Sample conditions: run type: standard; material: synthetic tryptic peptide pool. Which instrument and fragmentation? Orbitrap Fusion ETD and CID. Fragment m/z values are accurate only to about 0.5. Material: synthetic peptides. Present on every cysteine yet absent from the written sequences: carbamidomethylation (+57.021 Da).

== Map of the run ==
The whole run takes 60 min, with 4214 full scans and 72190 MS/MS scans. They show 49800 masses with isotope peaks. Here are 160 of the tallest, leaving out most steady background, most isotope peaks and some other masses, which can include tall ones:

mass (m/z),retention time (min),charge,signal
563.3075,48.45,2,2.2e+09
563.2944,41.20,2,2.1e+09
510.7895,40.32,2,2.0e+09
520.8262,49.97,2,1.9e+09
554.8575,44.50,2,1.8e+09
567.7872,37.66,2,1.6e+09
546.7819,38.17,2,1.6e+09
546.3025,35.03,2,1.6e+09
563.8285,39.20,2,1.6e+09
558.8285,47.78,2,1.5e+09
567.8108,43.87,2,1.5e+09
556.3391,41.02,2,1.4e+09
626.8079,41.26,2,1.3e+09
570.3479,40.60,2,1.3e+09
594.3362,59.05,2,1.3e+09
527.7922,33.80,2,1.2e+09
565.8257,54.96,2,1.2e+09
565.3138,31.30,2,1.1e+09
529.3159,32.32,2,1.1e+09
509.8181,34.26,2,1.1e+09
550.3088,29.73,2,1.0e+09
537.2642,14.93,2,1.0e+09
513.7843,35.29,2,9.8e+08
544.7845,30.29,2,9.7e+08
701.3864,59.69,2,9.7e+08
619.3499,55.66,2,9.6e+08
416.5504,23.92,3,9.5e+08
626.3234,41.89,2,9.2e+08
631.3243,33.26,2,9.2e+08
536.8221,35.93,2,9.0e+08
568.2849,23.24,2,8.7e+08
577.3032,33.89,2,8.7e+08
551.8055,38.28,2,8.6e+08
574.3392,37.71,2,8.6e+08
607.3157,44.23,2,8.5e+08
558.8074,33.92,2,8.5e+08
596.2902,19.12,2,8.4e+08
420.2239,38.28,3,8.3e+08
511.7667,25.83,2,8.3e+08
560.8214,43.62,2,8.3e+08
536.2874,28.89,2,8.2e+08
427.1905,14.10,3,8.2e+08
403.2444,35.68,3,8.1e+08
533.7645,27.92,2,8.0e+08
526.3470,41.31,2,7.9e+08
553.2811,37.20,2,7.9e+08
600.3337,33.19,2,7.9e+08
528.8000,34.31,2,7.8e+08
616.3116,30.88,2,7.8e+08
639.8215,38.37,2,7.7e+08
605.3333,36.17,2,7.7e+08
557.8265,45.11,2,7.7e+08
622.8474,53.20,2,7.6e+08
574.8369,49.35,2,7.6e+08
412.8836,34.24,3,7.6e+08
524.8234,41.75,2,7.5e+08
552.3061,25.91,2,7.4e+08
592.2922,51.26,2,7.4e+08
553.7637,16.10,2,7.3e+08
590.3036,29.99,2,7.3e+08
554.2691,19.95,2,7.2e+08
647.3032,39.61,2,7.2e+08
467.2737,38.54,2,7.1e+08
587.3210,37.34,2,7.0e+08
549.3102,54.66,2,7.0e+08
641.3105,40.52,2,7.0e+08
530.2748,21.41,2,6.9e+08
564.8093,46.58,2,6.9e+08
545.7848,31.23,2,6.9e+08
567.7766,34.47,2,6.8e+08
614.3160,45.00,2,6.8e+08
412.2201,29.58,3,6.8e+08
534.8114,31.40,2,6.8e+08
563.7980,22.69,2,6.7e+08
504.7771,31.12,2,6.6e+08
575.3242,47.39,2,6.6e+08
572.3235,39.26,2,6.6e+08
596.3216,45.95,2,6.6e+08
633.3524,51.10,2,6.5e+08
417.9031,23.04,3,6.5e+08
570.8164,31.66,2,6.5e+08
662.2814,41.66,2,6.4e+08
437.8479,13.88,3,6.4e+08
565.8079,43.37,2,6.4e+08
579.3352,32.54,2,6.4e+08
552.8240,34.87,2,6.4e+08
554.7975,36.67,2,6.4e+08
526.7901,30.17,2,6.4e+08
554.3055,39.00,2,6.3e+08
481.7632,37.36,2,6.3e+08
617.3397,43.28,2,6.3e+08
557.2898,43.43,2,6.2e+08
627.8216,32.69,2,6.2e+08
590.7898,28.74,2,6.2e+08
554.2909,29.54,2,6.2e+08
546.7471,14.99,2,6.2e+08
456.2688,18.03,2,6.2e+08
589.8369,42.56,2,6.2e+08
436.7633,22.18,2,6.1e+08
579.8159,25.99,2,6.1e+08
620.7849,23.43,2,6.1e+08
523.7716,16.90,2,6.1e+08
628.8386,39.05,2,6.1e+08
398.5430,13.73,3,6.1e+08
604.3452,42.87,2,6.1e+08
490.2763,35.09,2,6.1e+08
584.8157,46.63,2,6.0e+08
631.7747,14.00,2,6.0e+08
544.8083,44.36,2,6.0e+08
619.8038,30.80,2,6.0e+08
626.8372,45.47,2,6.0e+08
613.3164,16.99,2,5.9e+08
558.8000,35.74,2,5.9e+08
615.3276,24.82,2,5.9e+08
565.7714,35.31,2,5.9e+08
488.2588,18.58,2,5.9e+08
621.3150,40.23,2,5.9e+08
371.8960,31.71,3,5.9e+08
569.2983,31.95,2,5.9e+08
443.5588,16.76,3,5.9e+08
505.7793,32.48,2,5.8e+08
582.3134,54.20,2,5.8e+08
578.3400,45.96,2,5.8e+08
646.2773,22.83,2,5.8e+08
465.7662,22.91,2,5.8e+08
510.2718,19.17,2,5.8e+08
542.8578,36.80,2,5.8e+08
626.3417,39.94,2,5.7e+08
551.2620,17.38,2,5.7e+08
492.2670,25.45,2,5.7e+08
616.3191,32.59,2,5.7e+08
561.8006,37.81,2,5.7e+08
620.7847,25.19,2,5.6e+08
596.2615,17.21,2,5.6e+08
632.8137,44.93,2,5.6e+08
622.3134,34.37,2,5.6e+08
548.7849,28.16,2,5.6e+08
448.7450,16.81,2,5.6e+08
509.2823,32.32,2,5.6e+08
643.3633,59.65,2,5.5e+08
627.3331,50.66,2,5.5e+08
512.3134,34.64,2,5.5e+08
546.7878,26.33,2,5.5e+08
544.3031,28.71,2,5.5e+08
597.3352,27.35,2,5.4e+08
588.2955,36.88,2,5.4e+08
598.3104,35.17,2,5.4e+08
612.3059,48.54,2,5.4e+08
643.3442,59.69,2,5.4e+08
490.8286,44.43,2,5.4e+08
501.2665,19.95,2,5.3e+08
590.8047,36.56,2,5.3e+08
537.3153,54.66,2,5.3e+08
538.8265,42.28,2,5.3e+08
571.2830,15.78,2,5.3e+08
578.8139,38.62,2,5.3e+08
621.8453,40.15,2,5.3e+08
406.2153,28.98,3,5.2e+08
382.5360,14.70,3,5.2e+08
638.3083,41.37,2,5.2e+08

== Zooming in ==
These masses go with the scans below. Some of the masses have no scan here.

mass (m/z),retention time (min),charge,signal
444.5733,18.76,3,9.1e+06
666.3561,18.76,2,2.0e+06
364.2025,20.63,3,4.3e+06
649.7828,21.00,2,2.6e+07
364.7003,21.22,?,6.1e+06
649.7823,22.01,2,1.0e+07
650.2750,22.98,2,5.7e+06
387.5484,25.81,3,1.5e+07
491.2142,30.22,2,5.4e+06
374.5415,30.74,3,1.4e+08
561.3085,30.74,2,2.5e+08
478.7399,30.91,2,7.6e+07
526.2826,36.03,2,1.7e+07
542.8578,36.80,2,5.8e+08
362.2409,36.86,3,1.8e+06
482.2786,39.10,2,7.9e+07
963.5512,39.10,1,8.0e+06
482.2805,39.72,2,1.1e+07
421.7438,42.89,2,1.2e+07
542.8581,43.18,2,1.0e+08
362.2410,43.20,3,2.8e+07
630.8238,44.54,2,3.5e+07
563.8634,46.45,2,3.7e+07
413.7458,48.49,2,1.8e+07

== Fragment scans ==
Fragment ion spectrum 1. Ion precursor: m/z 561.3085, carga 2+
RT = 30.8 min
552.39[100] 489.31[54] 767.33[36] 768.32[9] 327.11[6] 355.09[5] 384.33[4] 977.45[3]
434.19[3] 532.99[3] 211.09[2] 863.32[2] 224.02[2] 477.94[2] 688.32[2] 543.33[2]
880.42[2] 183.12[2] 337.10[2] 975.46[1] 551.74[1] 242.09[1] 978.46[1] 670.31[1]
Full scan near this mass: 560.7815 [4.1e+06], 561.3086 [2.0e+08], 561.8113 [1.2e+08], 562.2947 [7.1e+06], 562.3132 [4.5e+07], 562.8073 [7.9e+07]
Fragment annotation: 224.02 -> b3-H2O, 242.09 -> b3, 327.11 -> a4, 337.10 -> b4-H2O, 355.09 -> b4, 384.33 -> y6++, 489.31 -> y8++, 532.99 -> y9++, 552.39 -> precursor-H2O++, 688.32 -> b7, 767.33 -> y6, 768.32 -> y6 13C, 863.32 -> y7-NH3, 880.42 -> y7, 975.46 -> b9, 977.45 -> y8, 978.46 -> y8 13C
Leading candidate: GSPLPHVTWK
Conf.: very high, 99%

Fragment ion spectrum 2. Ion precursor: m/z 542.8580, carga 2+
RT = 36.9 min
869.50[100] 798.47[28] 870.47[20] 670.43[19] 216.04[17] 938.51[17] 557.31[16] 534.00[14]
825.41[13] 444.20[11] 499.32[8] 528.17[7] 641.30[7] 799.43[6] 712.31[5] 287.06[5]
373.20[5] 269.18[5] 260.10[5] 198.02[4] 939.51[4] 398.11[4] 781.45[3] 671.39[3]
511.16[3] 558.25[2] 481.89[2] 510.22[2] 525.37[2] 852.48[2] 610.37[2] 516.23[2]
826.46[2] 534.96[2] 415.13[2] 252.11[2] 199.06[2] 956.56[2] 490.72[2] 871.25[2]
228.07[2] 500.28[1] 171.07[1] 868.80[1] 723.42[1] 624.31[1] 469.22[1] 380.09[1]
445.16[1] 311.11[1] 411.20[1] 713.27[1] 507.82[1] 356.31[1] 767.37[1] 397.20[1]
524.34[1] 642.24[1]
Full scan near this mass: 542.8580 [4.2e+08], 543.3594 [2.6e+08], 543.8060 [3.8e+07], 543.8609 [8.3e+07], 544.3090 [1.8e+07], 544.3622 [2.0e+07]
Fragment annotation: 198.02 -> b2-H2O, 216.04 -> b2, 260.10 -> y2, 269.18 -> b3-H2O, 287.06 -> b3, 373.20 -> y3, 398.11 -> b4-NH3, 444.20 -> y4, 445.16 -> y4 13C, 499.32 -> y9++, 510.22 -> b5-H2O, 511.16 -> b5-NH3, 528.17 -> b5, 534.00 -> precursor-H2O++, 557.31 -> y5, 558.25 -> y5 13C, 641.30 -> b6, 642.24 -> b6 13C, 670.43 -> y6, 671.39 -> y6 13C, 712.31 -> b7, 713.27 -> b7 13C, 781.45 -> y7-NH3, 798.47 -> y7, 799.43 -> y7 13C, 825.41 -> b8, 826.46 -> b8 13C, 852.48 -> y8-NH3, 869.50 -> y8, 870.47 -> y8 13C, 938.51 -> b9, 939.51 -> b9 13C
Leading candidate: SKAQILALLK
Conf.: very high, 99%

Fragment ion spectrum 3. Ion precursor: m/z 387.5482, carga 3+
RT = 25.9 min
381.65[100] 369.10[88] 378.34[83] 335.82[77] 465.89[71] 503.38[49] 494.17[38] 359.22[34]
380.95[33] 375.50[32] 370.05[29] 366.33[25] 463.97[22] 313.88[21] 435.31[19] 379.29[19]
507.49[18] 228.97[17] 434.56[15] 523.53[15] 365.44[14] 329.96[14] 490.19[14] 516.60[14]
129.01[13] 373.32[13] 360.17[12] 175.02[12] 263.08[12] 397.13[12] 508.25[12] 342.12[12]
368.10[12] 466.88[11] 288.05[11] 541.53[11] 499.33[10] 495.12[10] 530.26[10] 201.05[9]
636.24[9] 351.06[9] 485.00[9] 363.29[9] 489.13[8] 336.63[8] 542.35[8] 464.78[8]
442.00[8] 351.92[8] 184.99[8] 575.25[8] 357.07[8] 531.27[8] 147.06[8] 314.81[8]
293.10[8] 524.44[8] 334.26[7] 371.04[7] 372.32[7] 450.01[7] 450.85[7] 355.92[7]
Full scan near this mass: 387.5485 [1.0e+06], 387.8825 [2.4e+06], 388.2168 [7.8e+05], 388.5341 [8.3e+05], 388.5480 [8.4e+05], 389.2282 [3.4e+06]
Fragment annotation: 263.08 -> y4++, 335.82 -> y8+++, 381.65 -> precursor-H2O+++, 397.13 -> y3, 503.38 -> y8++, 636.24 -> b5
Leading candidate: [+42.0106]-LHTLEKSYK
Conf.: moderate, 70%

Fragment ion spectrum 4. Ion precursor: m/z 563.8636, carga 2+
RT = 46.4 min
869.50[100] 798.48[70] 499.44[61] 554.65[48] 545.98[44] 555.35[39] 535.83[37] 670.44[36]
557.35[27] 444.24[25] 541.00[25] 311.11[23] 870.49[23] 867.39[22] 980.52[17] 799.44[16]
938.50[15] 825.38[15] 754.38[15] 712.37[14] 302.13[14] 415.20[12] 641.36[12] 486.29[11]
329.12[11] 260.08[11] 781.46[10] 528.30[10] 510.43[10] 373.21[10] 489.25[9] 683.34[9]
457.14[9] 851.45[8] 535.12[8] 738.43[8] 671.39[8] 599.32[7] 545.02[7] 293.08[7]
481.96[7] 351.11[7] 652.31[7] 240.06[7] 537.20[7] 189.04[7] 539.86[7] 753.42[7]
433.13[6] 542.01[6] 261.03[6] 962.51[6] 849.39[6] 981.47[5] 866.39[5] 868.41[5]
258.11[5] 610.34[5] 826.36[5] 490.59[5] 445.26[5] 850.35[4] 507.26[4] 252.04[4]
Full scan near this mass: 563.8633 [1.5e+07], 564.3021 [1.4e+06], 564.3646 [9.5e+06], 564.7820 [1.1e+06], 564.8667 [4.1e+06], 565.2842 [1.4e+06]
Against scan 2, the neutral mass is about 42.01 Da heavier. Shared peaks include that scan's y2, y3, y4, y5, y6, y7, y8 and y9++. Moved by the same mass: that scan's b2 to 258.11, b3 to 329.12, b6 to 683.34, b7 to 754.38, b8 to 867.39.
Fragment annotation: 240.06 -> b2-H2O, 258.11 -> b2, 260.08 -> y2, 311.11 -> b3-H2O, 329.12 -> b3, 373.21 -> y3, 444.24 -> y4, 445.26 -> y4 13C, 457.14 -> b4, 499.44 -> y9++, 554.65 -> precursor-H2O++, 557.35 -> y5, 670.44 -> y6, 671.39 -> y6 13C, 683.34 -> b6, 754.38 -> b7, 781.46 -> y7-NH3, 798.48 -> y7, 799.44 -> y7 13C, 849.39 -> b8-H2O, 867.39 -> b8, 868.41 -> b8 13C, 869.50 -> y8, 870.49 -> y8 13C, 962.51 -> b9-H2O, 980.52 -> b9, 981.47 -> b9 13C
Leading candidate: [+42.0106]-SKAQILALLK
Conf.: high, 85%

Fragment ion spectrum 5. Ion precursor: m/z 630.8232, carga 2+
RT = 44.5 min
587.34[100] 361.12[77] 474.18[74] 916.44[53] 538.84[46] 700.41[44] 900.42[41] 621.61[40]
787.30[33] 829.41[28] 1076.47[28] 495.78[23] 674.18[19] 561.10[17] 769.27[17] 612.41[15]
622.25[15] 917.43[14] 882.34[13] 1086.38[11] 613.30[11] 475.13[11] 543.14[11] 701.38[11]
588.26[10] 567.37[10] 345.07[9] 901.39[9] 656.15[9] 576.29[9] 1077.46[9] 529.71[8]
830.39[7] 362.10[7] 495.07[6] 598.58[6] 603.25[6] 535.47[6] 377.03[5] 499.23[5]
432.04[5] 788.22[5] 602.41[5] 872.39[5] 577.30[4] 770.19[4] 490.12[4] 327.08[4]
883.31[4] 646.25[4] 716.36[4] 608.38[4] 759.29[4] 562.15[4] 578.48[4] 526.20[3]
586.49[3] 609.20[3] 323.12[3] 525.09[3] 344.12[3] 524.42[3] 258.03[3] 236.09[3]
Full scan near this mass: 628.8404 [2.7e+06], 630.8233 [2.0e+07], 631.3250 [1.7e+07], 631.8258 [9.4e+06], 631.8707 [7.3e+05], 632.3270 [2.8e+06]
Fragment annotation: 327.08 -> b3-H2O, 344.12 -> y2-NH3, 345.07 -> b3, 361.12 -> y2, 362.10 -> y2 13C, 432.04 -> b4, 474.18 -> y3, 475.13 -> y3 13C, 529.71 -> y8-H2O++, 538.84 -> y8++, 543.14 -> b5-H2O, 561.10 -> b5, 562.15 -> b5 13C, 587.34 -> y4, 588.26 -> y4 13C, 621.61 -> precursor-H2O++, 646.25 -> a6, 656.15 -> b6-H2O, 674.18 -> b6, 700.41 -> y5, 701.38 -> y5 13C, 759.29 -> a7, 769.27 -> b7-H2O, 770.19 -> b7-H2O 13C, 787.30 -> b7, 788.22 -> b7 13C, 829.41 -> y6, 830.39 -> y6 13C, 872.39 -> a8, 882.34 -> b8-H2O, 883.31 -> b8-H2O 13C, 900.42 -> b8, 901.39 -> b8 13C, 916.44 -> y7, 917.43 -> y7 13C, 1076.47 -> y8, 1077.46 -> y8 13C, 1086.38 -> b9
Leading candidate: SPCSELLLWR
Conf.: very high, 99%

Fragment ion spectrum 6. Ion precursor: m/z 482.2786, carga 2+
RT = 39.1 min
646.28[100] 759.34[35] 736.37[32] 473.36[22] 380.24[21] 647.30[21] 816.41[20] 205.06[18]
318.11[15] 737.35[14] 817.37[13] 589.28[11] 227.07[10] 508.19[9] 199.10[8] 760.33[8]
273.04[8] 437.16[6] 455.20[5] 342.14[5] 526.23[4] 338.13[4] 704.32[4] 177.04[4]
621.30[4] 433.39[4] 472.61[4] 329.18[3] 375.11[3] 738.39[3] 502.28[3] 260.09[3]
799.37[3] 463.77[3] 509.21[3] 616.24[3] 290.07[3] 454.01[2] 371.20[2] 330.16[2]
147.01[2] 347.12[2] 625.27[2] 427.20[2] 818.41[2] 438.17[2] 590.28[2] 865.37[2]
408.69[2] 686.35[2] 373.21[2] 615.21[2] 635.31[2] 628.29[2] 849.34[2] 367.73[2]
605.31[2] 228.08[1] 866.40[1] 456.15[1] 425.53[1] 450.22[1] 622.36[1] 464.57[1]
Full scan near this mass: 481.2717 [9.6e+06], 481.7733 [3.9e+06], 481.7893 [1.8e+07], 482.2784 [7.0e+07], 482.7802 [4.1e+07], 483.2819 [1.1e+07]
Fragment annotation: 147.01 -> y1, 177.04 -> a2, 205.06 -> b2, 260.09 -> y2, 290.07 -> a3, 318.11 -> b3, 347.12 -> a4, 373.21 -> y3, 375.11 -> b4, 380.24 -> y7++, 408.69 -> y8++, 473.36 -> precursor-H2O++, 502.28 -> y4, 589.28 -> y5, 590.28 -> y5 13C, 646.28 -> y6, 647.30 -> y6 13C, 704.32 -> b7, 759.34 -> y7, 760.33 -> y7 13C, 816.41 -> y8
Leading candidate: FGIGSEILK
Conf.: very high, 99%

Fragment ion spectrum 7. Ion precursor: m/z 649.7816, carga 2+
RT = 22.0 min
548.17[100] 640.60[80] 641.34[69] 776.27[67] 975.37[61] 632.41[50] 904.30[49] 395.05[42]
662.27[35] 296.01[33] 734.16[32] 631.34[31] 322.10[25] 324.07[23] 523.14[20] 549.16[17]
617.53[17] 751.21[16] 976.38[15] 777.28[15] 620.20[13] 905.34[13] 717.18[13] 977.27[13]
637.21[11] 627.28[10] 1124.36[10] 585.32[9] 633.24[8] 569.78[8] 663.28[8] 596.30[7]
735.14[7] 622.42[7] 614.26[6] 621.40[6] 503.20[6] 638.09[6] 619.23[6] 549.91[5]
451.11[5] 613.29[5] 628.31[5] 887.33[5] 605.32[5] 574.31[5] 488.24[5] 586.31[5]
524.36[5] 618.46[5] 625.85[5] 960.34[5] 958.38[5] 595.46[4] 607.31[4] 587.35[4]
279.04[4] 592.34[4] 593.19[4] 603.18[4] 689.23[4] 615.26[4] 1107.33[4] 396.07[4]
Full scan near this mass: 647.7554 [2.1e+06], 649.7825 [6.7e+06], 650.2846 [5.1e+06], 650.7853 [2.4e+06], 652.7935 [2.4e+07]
Fragment annotation: 296.01 -> a2, 322.10 -> y2, 324.07 -> b2, 395.05 -> b3, 396.07 -> b3 13C, 451.11 -> y3, 488.24 -> y8++, 523.14 -> b4, 548.17 -> y4, 549.16 -> y4 13C, 569.78 -> y9++, 619.23 -> b5-H2O, 620.20 -> b5-NH3, 621.40 -> b5-NH3 13C, 637.21 -> b5, 638.09 -> b5 13C, 640.60 -> precursor-H2O++, 662.27 -> y5, 663.28 -> y5 13C, 734.16 -> b6-NH3, 735.14 -> b6-NH3 13C, 751.21 -> b6, 776.27 -> y6, 777.28 -> y6 13C, 887.33 -> y7-NH3, 904.30 -> y7, 905.34 -> y7 13C, 958.38 -> y8-NH3, 960.34 -> b8-NH3, 975.37 -> y8, 976.38 -> y8 13C, 1107.33 -> b9-NH3, 1124.36 -> b9
Leading candidate: CYAQNNPEFR
Conf.: very high, 99%

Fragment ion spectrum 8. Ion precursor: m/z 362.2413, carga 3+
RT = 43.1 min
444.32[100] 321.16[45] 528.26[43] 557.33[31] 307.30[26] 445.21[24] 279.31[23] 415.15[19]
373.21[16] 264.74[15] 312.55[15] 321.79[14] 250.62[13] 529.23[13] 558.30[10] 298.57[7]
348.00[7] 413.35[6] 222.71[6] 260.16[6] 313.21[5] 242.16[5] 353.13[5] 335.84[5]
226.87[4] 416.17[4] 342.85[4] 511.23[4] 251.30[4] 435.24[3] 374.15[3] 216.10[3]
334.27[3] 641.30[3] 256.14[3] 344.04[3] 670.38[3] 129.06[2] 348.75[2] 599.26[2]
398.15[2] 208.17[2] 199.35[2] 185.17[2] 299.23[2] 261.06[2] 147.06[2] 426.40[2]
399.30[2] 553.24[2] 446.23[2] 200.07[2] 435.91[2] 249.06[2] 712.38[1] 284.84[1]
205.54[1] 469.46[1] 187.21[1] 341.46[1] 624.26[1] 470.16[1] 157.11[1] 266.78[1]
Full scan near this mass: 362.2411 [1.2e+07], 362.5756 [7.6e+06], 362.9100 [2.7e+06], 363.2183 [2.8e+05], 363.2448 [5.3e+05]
Same neutral mass as scan 2, in a different charge state, but 6 min later. The peaks in common include that scan's b5, b6, b7, y2, y3, y4, y5 and y6.
Fragment annotation: 129.06 -> y1-H2O, 216.10 -> b2, 242.16 -> y2-H2O, 260.16 -> y2, 264.74 -> b5++, 279.31 -> y5++, 312.55 -> b6-H2O++ or b6-NH3++, 321.16 -> b6++, 335.84 -> y6++, 373.21 -> y3, 374.15 -> y3 13C, 398.15 -> b4-NH3, 413.35 -> b8++, 415.15 -> b4, 416.17 -> b4 13C, 435.24 -> y8++, 444.32 -> y4, 445.21 -> y4 13C, 511.23 -> b5-NH3, 528.26 -> b5, 529.23 -> b5 13C, 557.33 -> y5, 558.30 -> y5 13C, 641.30 -> b6, 670.38 -> y6, 712.38 -> b7
Leading candidate: SKAQILALLK
Conf.: very high, 99%

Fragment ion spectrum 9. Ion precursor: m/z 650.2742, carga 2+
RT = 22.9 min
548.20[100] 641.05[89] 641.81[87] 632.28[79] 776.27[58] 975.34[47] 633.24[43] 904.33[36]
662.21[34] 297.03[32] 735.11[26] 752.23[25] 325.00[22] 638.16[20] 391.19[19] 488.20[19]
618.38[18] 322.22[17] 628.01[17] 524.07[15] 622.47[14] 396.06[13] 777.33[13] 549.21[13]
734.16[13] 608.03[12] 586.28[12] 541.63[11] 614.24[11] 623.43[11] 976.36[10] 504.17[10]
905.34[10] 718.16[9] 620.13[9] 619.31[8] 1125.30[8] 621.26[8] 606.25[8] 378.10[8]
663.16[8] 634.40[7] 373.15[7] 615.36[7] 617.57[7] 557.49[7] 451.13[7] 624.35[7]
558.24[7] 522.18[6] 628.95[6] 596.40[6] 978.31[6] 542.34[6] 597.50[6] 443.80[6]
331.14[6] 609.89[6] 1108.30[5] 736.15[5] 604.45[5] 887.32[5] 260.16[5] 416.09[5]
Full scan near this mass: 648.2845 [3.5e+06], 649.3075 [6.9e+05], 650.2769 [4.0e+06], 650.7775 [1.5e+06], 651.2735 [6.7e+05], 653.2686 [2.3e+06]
Fragment annotation: no assignments
Leading candidate: none found

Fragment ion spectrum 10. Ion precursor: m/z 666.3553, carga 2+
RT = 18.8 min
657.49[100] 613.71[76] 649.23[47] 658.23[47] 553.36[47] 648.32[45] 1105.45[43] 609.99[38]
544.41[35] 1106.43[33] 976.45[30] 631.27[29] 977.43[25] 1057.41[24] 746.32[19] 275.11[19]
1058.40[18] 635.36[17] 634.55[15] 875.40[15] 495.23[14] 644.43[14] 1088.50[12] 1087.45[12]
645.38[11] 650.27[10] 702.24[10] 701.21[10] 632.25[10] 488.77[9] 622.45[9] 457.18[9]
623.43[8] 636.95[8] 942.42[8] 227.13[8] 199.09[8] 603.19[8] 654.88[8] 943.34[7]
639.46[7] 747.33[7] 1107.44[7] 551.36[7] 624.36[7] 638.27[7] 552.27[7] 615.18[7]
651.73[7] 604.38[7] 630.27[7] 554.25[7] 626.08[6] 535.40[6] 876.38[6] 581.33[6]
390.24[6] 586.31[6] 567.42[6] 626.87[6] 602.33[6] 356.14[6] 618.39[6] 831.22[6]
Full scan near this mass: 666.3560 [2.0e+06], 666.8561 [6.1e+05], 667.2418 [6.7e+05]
Fragment annotation: 199.09 -> a2, 227.13 -> b2, 275.11 -> y2, 356.14 -> b3, 390.24 -> y3, 457.18 -> b4, 488.77 -> y8++, 553.36 -> y9++, 586.31 -> b5, 609.99 -> y10++, 631.27 -> y5, 632.25 -> y5 13C, 657.49 -> precursor-H2O++, 658.23 -> precursor-NH3++, 701.21 -> b6, 746.32 -> y6, 747.33 -> y6 13C, 875.40 -> y7, 876.38 -> y7 13C, 942.42 -> b8, 976.45 -> y8, 1057.41 -> b9, 1058.40 -> b9 13C, 1087.45 -> y9-H2O, 1088.50 -> y9-NH3, 1105.45 -> y9, 1106.43 -> y9 13C
Leading candidate: IIETEDQIDKK
Conf.: very high, 99%

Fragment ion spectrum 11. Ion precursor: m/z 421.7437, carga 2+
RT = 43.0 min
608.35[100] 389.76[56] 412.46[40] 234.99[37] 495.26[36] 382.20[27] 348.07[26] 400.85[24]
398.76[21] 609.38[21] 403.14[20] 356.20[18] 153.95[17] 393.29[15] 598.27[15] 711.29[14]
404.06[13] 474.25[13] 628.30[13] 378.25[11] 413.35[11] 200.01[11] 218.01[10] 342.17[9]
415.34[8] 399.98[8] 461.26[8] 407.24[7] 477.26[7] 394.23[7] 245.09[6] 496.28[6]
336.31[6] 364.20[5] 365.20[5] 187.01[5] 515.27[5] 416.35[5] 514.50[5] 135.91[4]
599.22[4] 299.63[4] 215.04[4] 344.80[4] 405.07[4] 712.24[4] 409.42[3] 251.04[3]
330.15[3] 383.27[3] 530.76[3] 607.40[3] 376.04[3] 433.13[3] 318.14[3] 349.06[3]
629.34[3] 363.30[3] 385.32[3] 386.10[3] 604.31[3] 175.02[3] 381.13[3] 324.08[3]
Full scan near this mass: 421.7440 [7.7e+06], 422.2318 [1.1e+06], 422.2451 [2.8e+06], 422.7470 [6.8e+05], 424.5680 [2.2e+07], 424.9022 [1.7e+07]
Fragment annotation: 218.01 -> b2-NH3, 234.99 -> b2, 245.09 -> y2, 330.15 -> b3-H2O, 348.07 -> b3, 356.20 -> b6++, 364.20 -> y3-H2O, 378.25 -> y6++, 382.20 -> y3, 383.27 -> y3 13C, 412.46 -> precursor-H2O++, 461.26 -> b4, 477.26 -> y4-H2O, 495.26 -> y4, 496.28 -> y4 13C, 598.27 -> b5, 599.22 -> b5 13C, 608.35 -> y5, 609.38 -> y5 13C, 711.29 -> b6, 712.24 -> b6 13C
Leading candidate: SM[+15.9949]ILHLL
Conf.: very high, 98%

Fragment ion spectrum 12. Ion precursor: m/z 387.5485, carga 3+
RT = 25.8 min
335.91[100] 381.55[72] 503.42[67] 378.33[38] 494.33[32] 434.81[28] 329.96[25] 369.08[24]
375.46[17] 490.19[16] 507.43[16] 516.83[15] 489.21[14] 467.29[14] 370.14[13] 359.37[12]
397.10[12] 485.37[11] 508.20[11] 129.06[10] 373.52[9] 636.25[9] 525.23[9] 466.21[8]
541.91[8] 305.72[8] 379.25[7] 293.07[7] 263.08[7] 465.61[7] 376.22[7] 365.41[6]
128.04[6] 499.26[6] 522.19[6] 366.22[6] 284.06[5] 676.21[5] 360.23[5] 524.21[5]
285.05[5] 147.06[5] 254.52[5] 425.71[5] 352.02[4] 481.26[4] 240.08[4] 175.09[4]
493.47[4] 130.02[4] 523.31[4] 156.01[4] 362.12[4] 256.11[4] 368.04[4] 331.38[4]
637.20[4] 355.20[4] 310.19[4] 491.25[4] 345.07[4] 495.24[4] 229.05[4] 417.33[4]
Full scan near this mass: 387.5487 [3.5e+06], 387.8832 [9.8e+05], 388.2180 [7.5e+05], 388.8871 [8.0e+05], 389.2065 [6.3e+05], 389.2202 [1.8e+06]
Fragment annotation: 128.04 -> a1, 129.06 -> y1-H2O, 156.01 -> b1, 310.19 -> y2, 335.91 -> y8+++, 381.55 -> precursor-H2O+++, 397.10 -> y3, 434.81 -> y7++, 489.21 -> b4-H2O, 494.33 -> y8-H2O++, 503.42 -> y8++, 525.23 -> y4, 636.25 -> b5, 637.20 -> b5 13C
Leading candidate: [+42.0106]-LHTLEKSYK
Conf.: high, 90%

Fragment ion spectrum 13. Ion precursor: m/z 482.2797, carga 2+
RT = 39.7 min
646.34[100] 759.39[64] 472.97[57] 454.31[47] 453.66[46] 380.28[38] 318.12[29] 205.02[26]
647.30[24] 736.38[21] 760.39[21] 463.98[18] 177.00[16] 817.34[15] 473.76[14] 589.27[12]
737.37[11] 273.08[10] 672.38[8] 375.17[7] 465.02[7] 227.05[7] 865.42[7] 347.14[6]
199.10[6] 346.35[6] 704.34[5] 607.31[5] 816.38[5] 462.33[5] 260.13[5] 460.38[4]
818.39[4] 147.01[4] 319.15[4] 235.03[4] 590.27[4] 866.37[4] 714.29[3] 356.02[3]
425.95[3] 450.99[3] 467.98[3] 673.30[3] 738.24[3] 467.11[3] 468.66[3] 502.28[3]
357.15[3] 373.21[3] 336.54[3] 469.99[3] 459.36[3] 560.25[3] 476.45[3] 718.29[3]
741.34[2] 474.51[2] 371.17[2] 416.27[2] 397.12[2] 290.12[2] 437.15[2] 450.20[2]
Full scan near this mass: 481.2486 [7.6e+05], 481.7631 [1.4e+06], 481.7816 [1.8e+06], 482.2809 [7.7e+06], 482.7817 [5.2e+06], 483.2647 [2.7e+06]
The same precursor as scan 6. Shared peaks include scan 6's y2, y3, y4, y5, y6, y7, y7++ and y8.
Fragment annotation: 147.01 -> y1, 177.00 -> a2, 205.02 -> b2, 260.13 -> y2, 290.12 -> a3, 318.12 -> b3, 347.14 -> a4, 373.21 -> y3, 375.17 -> b4, 380.28 -> y7++, 472.97 -> precursor-H2O++, 502.28 -> y4, 589.27 -> y5, 590.27 -> y5 13C, 646.34 -> y6, 647.30 -> y6 13C, 704.34 -> b7, 741.34 -> y7-H2O, 759.39 -> y7, 760.39 -> y7 13C, 816.38 -> y8, 817.34 -> b8, 818.39 -> b8 13C
Leading candidate: FGIGSEILK
Conf.: very high, 99%

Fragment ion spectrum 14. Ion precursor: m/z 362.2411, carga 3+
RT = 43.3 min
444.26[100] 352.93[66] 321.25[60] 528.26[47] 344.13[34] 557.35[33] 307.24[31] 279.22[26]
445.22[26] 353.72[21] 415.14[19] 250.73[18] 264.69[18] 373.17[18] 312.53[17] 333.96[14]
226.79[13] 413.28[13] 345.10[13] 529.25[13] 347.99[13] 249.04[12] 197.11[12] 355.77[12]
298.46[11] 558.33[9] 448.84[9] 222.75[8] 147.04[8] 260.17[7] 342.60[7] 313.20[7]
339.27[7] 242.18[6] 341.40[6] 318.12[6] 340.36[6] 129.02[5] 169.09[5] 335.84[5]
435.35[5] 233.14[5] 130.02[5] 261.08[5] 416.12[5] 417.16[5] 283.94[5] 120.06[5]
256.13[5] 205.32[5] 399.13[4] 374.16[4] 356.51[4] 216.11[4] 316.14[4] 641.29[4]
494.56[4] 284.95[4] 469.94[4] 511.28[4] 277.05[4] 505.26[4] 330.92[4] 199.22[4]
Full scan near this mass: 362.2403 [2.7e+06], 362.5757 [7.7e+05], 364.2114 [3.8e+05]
The same neutral mass as scan 2, in a different charge state, but 6 min later. The peaks in common include scan 2's b2, b5, b6, y2, y3, y4 and y5.
Fragment annotation: 129.02 -> y1-H2O, 147.04 -> y1, 216.11 -> b2, 222.75 -> y4++, 242.18 -> y2-H2O, 260.17 -> y2, 264.69 -> b5++, 279.22 -> y5++, 321.25 -> b6++, 335.84 -> y6++, 373.17 -> y3, 374.16 -> y3 13C, 413.28 -> b8++, 415.14 -> b4, 416.12 -> b4 13C, 435.35 -> y8++, 444.26 -> y4, 445.22 -> y4 13C, 528.26 -> b5, 529.25 -> b5 13C, 557.35 -> y5, 558.33 -> y5 13C, 641.29 -> b6
Leading candidate: SKAQILALLK
Conf.: very high, 99%

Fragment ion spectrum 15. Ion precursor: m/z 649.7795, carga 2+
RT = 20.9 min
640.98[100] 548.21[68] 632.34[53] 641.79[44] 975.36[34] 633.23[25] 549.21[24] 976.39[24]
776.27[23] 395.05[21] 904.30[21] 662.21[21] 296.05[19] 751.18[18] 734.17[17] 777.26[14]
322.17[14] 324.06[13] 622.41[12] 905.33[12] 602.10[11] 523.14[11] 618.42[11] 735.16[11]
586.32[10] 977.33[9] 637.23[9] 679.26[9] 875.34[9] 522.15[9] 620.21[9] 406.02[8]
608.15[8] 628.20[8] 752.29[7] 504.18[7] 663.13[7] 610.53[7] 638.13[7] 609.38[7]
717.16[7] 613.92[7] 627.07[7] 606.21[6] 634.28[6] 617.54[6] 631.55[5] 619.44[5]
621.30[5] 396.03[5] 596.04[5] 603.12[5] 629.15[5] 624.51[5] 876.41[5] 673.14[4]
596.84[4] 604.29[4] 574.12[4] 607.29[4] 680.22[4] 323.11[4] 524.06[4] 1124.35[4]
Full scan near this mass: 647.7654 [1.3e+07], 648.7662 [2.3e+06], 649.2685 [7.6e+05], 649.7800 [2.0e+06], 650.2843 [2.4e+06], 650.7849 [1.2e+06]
The same precursor as scan 7. The peaks in common include that scan's b6, b9, y2, y4, y5, y6, y7 and y8.
Fragment annotation: 296.05 -> a2, 322.17 -> y2, 324.06 -> b2, 395.05 -> b3, 396.03 -> b3 13C, 523.14 -> b4, 524.06 -> b4 13C, 548.21 -> y4, 549.21 -> y4 13C, 620.21 -> b5-NH3, 637.23 -> b5, 640.98 -> precursor-H2O++, 662.21 -> y5, 663.13 -> y5 13C, 734.17 -> b6-NH3, 735.16 -> b6-NH3 13C, 751.18 -> b6, 752.29 -> b6 13C, 776.27 -> y6, 777.26 -> y6 13C, 904.30 -> y7, 905.33 -> y7 13C, 975.36 -> y8, 976.39 -> y8 13C, 977.33 -> b8, 1124.35 -> b9
Leading candidate: CYAQNNPEFR
Conf.: very high, 99%

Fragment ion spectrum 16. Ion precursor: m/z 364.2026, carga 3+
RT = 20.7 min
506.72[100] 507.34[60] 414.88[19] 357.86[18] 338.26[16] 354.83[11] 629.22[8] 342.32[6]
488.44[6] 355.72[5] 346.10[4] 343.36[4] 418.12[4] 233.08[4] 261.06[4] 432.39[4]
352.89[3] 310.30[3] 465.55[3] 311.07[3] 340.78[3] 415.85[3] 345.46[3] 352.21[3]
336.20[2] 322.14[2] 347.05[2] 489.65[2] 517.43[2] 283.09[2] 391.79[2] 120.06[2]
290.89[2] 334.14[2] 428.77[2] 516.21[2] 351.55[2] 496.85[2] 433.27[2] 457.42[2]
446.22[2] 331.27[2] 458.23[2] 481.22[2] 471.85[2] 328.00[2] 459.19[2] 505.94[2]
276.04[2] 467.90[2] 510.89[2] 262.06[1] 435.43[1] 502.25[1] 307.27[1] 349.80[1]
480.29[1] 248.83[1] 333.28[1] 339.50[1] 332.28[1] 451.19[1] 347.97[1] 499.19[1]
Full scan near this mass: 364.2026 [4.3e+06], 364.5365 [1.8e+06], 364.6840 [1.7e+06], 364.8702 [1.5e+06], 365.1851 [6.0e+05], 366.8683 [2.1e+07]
Fragment annotation: no assignments
Leading candidate: not identified

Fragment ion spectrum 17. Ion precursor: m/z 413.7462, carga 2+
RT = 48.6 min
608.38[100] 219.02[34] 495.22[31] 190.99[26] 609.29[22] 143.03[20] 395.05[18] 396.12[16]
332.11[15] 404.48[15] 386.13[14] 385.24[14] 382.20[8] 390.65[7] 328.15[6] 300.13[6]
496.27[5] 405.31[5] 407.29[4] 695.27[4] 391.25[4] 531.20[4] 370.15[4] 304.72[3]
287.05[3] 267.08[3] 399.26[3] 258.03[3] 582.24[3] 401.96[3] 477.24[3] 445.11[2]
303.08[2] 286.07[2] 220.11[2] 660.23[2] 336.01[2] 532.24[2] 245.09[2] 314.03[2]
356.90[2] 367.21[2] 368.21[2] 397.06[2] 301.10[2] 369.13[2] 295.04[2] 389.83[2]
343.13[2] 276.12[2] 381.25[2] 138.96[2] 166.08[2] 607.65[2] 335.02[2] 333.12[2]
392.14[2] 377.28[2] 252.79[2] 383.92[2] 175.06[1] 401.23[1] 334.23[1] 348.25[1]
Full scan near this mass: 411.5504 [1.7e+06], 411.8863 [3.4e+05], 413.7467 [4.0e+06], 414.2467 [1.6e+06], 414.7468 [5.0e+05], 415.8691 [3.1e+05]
Compared with scan 11, the neutral mass is about 16.00 Da lighter. Recurring here: that scan's y2, y3, y4 and y5. Shifted by that mass: scan 11's b2 to 219.02, b3 to 332.11, b4 to 445.11, b5 to 582.24, b6 to 695.27.
Fragment annotation: 190.99 -> a2, 219.02 -> b2, 245.09 -> y2, 304.72 -> y5++, 314.03 -> b3-H2O, 332.11 -> b3, 370.15 -> y6++, 382.20 -> y3, 404.48 -> precursor-H2O++, 445.11 -> b4, 477.24 -> y4-H2O, 495.22 -> y4, 496.27 -> y4 13C, 582.24 -> b5, 608.38 -> y5, 609.29 -> y5 13C, 695.27 -> b6
Leading candidate: SMILHLL
Conf.: very high, 98%

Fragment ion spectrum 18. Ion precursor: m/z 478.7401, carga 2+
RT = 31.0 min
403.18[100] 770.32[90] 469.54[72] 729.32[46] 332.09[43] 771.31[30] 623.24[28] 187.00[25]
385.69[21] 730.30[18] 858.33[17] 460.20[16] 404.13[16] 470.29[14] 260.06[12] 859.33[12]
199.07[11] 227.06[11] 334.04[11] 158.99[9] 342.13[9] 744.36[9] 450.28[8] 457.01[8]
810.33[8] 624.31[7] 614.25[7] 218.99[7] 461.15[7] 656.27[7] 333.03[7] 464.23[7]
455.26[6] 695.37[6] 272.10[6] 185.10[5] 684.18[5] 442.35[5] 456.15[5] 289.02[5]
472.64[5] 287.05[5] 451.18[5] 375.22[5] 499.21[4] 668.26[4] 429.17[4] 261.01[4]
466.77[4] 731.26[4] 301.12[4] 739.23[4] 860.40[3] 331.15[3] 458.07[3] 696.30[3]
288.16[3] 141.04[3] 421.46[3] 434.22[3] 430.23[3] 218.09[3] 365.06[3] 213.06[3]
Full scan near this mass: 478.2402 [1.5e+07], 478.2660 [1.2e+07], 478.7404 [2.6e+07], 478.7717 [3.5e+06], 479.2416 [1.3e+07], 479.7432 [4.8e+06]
Fragment annotation: no assignments
Leading candidate: unknown

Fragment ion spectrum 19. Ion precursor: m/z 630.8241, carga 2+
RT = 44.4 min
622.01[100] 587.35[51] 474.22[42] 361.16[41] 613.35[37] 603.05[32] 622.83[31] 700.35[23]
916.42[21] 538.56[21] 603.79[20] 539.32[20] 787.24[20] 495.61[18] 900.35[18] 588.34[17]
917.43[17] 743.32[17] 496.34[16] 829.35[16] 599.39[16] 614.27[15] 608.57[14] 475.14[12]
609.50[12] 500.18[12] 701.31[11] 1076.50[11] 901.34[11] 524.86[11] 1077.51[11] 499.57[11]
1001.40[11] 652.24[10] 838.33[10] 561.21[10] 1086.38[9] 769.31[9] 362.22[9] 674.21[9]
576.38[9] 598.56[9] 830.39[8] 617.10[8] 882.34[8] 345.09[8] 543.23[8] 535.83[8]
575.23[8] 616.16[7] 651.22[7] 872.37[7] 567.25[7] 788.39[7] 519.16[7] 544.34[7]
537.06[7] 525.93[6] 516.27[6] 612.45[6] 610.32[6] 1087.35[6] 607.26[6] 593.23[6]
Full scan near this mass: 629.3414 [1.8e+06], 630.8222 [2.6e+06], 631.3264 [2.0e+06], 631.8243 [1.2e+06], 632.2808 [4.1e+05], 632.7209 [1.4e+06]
The same precursor as scan 5 and at about the same time. The peaks in common include that scan's b8, b9, y2, y3, y5, y6, y7 and y8.
Fragment annotation: 345.09 -> b3, 361.16 -> y2, 362.22 -> y2 13C, 474.22 -> y3, 475.14 -> y3 13C, 543.23 -> b5-H2O, 561.21 -> b5, 587.35 -> y4 or y9++, 622.01 -> precursor-H2O++, 674.21 -> b6, 700.35 -> y5, 701.31 -> y5 13C, 769.31 -> b7-H2O, 787.24 -> b7, 788.39 -> b7 13C, 829.35 -> y6, 830.39 -> y6 13C, 872.37 -> a8, 882.34 -> b8-H2O, 900.35 -> b8, 901.34 -> b8 13C, 916.42 -> y7, 1076.50 -> y8, 1086.38 -> b9, 1087.35 -> b9 13C
Leading candidate: SPCSELLLWR
Conf.: very high, 99%

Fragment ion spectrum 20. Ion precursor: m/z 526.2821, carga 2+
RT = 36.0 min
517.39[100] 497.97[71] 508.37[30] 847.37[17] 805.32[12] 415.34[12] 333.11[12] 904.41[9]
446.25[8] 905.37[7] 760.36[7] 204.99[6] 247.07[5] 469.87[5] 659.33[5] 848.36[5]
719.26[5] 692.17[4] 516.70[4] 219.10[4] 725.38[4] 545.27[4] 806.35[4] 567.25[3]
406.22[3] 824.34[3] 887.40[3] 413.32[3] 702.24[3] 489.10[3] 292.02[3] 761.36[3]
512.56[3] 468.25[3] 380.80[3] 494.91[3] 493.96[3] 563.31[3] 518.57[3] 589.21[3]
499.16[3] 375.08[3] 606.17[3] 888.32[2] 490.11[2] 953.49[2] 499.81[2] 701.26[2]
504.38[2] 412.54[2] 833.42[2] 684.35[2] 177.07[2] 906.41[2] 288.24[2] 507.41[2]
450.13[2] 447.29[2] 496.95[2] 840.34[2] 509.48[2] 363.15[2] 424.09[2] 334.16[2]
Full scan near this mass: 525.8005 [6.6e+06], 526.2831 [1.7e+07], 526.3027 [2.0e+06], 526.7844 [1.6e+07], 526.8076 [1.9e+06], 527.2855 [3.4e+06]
Fragment annotation: 177.07 -> a2, 204.99 -> b2, 292.02 -> b3, 333.11 -> y2, 375.08 -> b4-H2O, 415.34 -> y7-H2O++, 446.25 -> y3, 447.29 -> y3 13C, 489.10 -> b5-H2O, 517.39 -> precursor-H2O++, 545.27 -> y4, 589.21 -> b6-NH3, 606.17 -> b6, 659.33 -> y5, 701.26 -> b7-H2O, 702.24 -> b7-NH3, 719.26 -> b7, 760.36 -> y6, 761.36 -> y6 13C, 847.37 -> y7, 848.36 -> y7 13C, 904.41 -> y8, 905.37 -> b8, 906.41 -> b8 13C
Leading candidate: FGSTNVLWK
Conf.: very high, 99%

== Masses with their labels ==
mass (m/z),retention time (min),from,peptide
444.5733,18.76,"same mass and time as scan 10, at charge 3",IIETEDQIDKK
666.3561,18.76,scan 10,IIETEDQIDKK
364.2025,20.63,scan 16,unassigned
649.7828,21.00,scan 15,CYAQNNPEFR
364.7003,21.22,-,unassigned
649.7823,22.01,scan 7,CYAQNNPEFR
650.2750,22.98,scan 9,unassigned
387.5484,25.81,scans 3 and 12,[+42.0106]-LHTLEKSYK
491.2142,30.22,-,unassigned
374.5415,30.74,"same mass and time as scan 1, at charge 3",GSPLPHVTWK
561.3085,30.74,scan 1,GSPLPHVTWK
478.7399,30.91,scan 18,unassigned
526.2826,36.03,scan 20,FGSTNVLWK
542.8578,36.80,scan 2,SKAQILALLK
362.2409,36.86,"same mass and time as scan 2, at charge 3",SKAQILALLK
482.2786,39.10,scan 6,FGIGSEILK
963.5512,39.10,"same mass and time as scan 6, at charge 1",FGIGSEILK
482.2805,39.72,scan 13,FGIGSEILK
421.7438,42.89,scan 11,SM[+15.9949]ILHLL
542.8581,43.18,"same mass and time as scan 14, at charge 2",SKAQILALLK
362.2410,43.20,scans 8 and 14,SKAQILALLK
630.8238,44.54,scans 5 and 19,SPCSELLLWR
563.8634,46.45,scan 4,[+42.0106]-SKAQILALLK
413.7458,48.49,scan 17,SMILHLL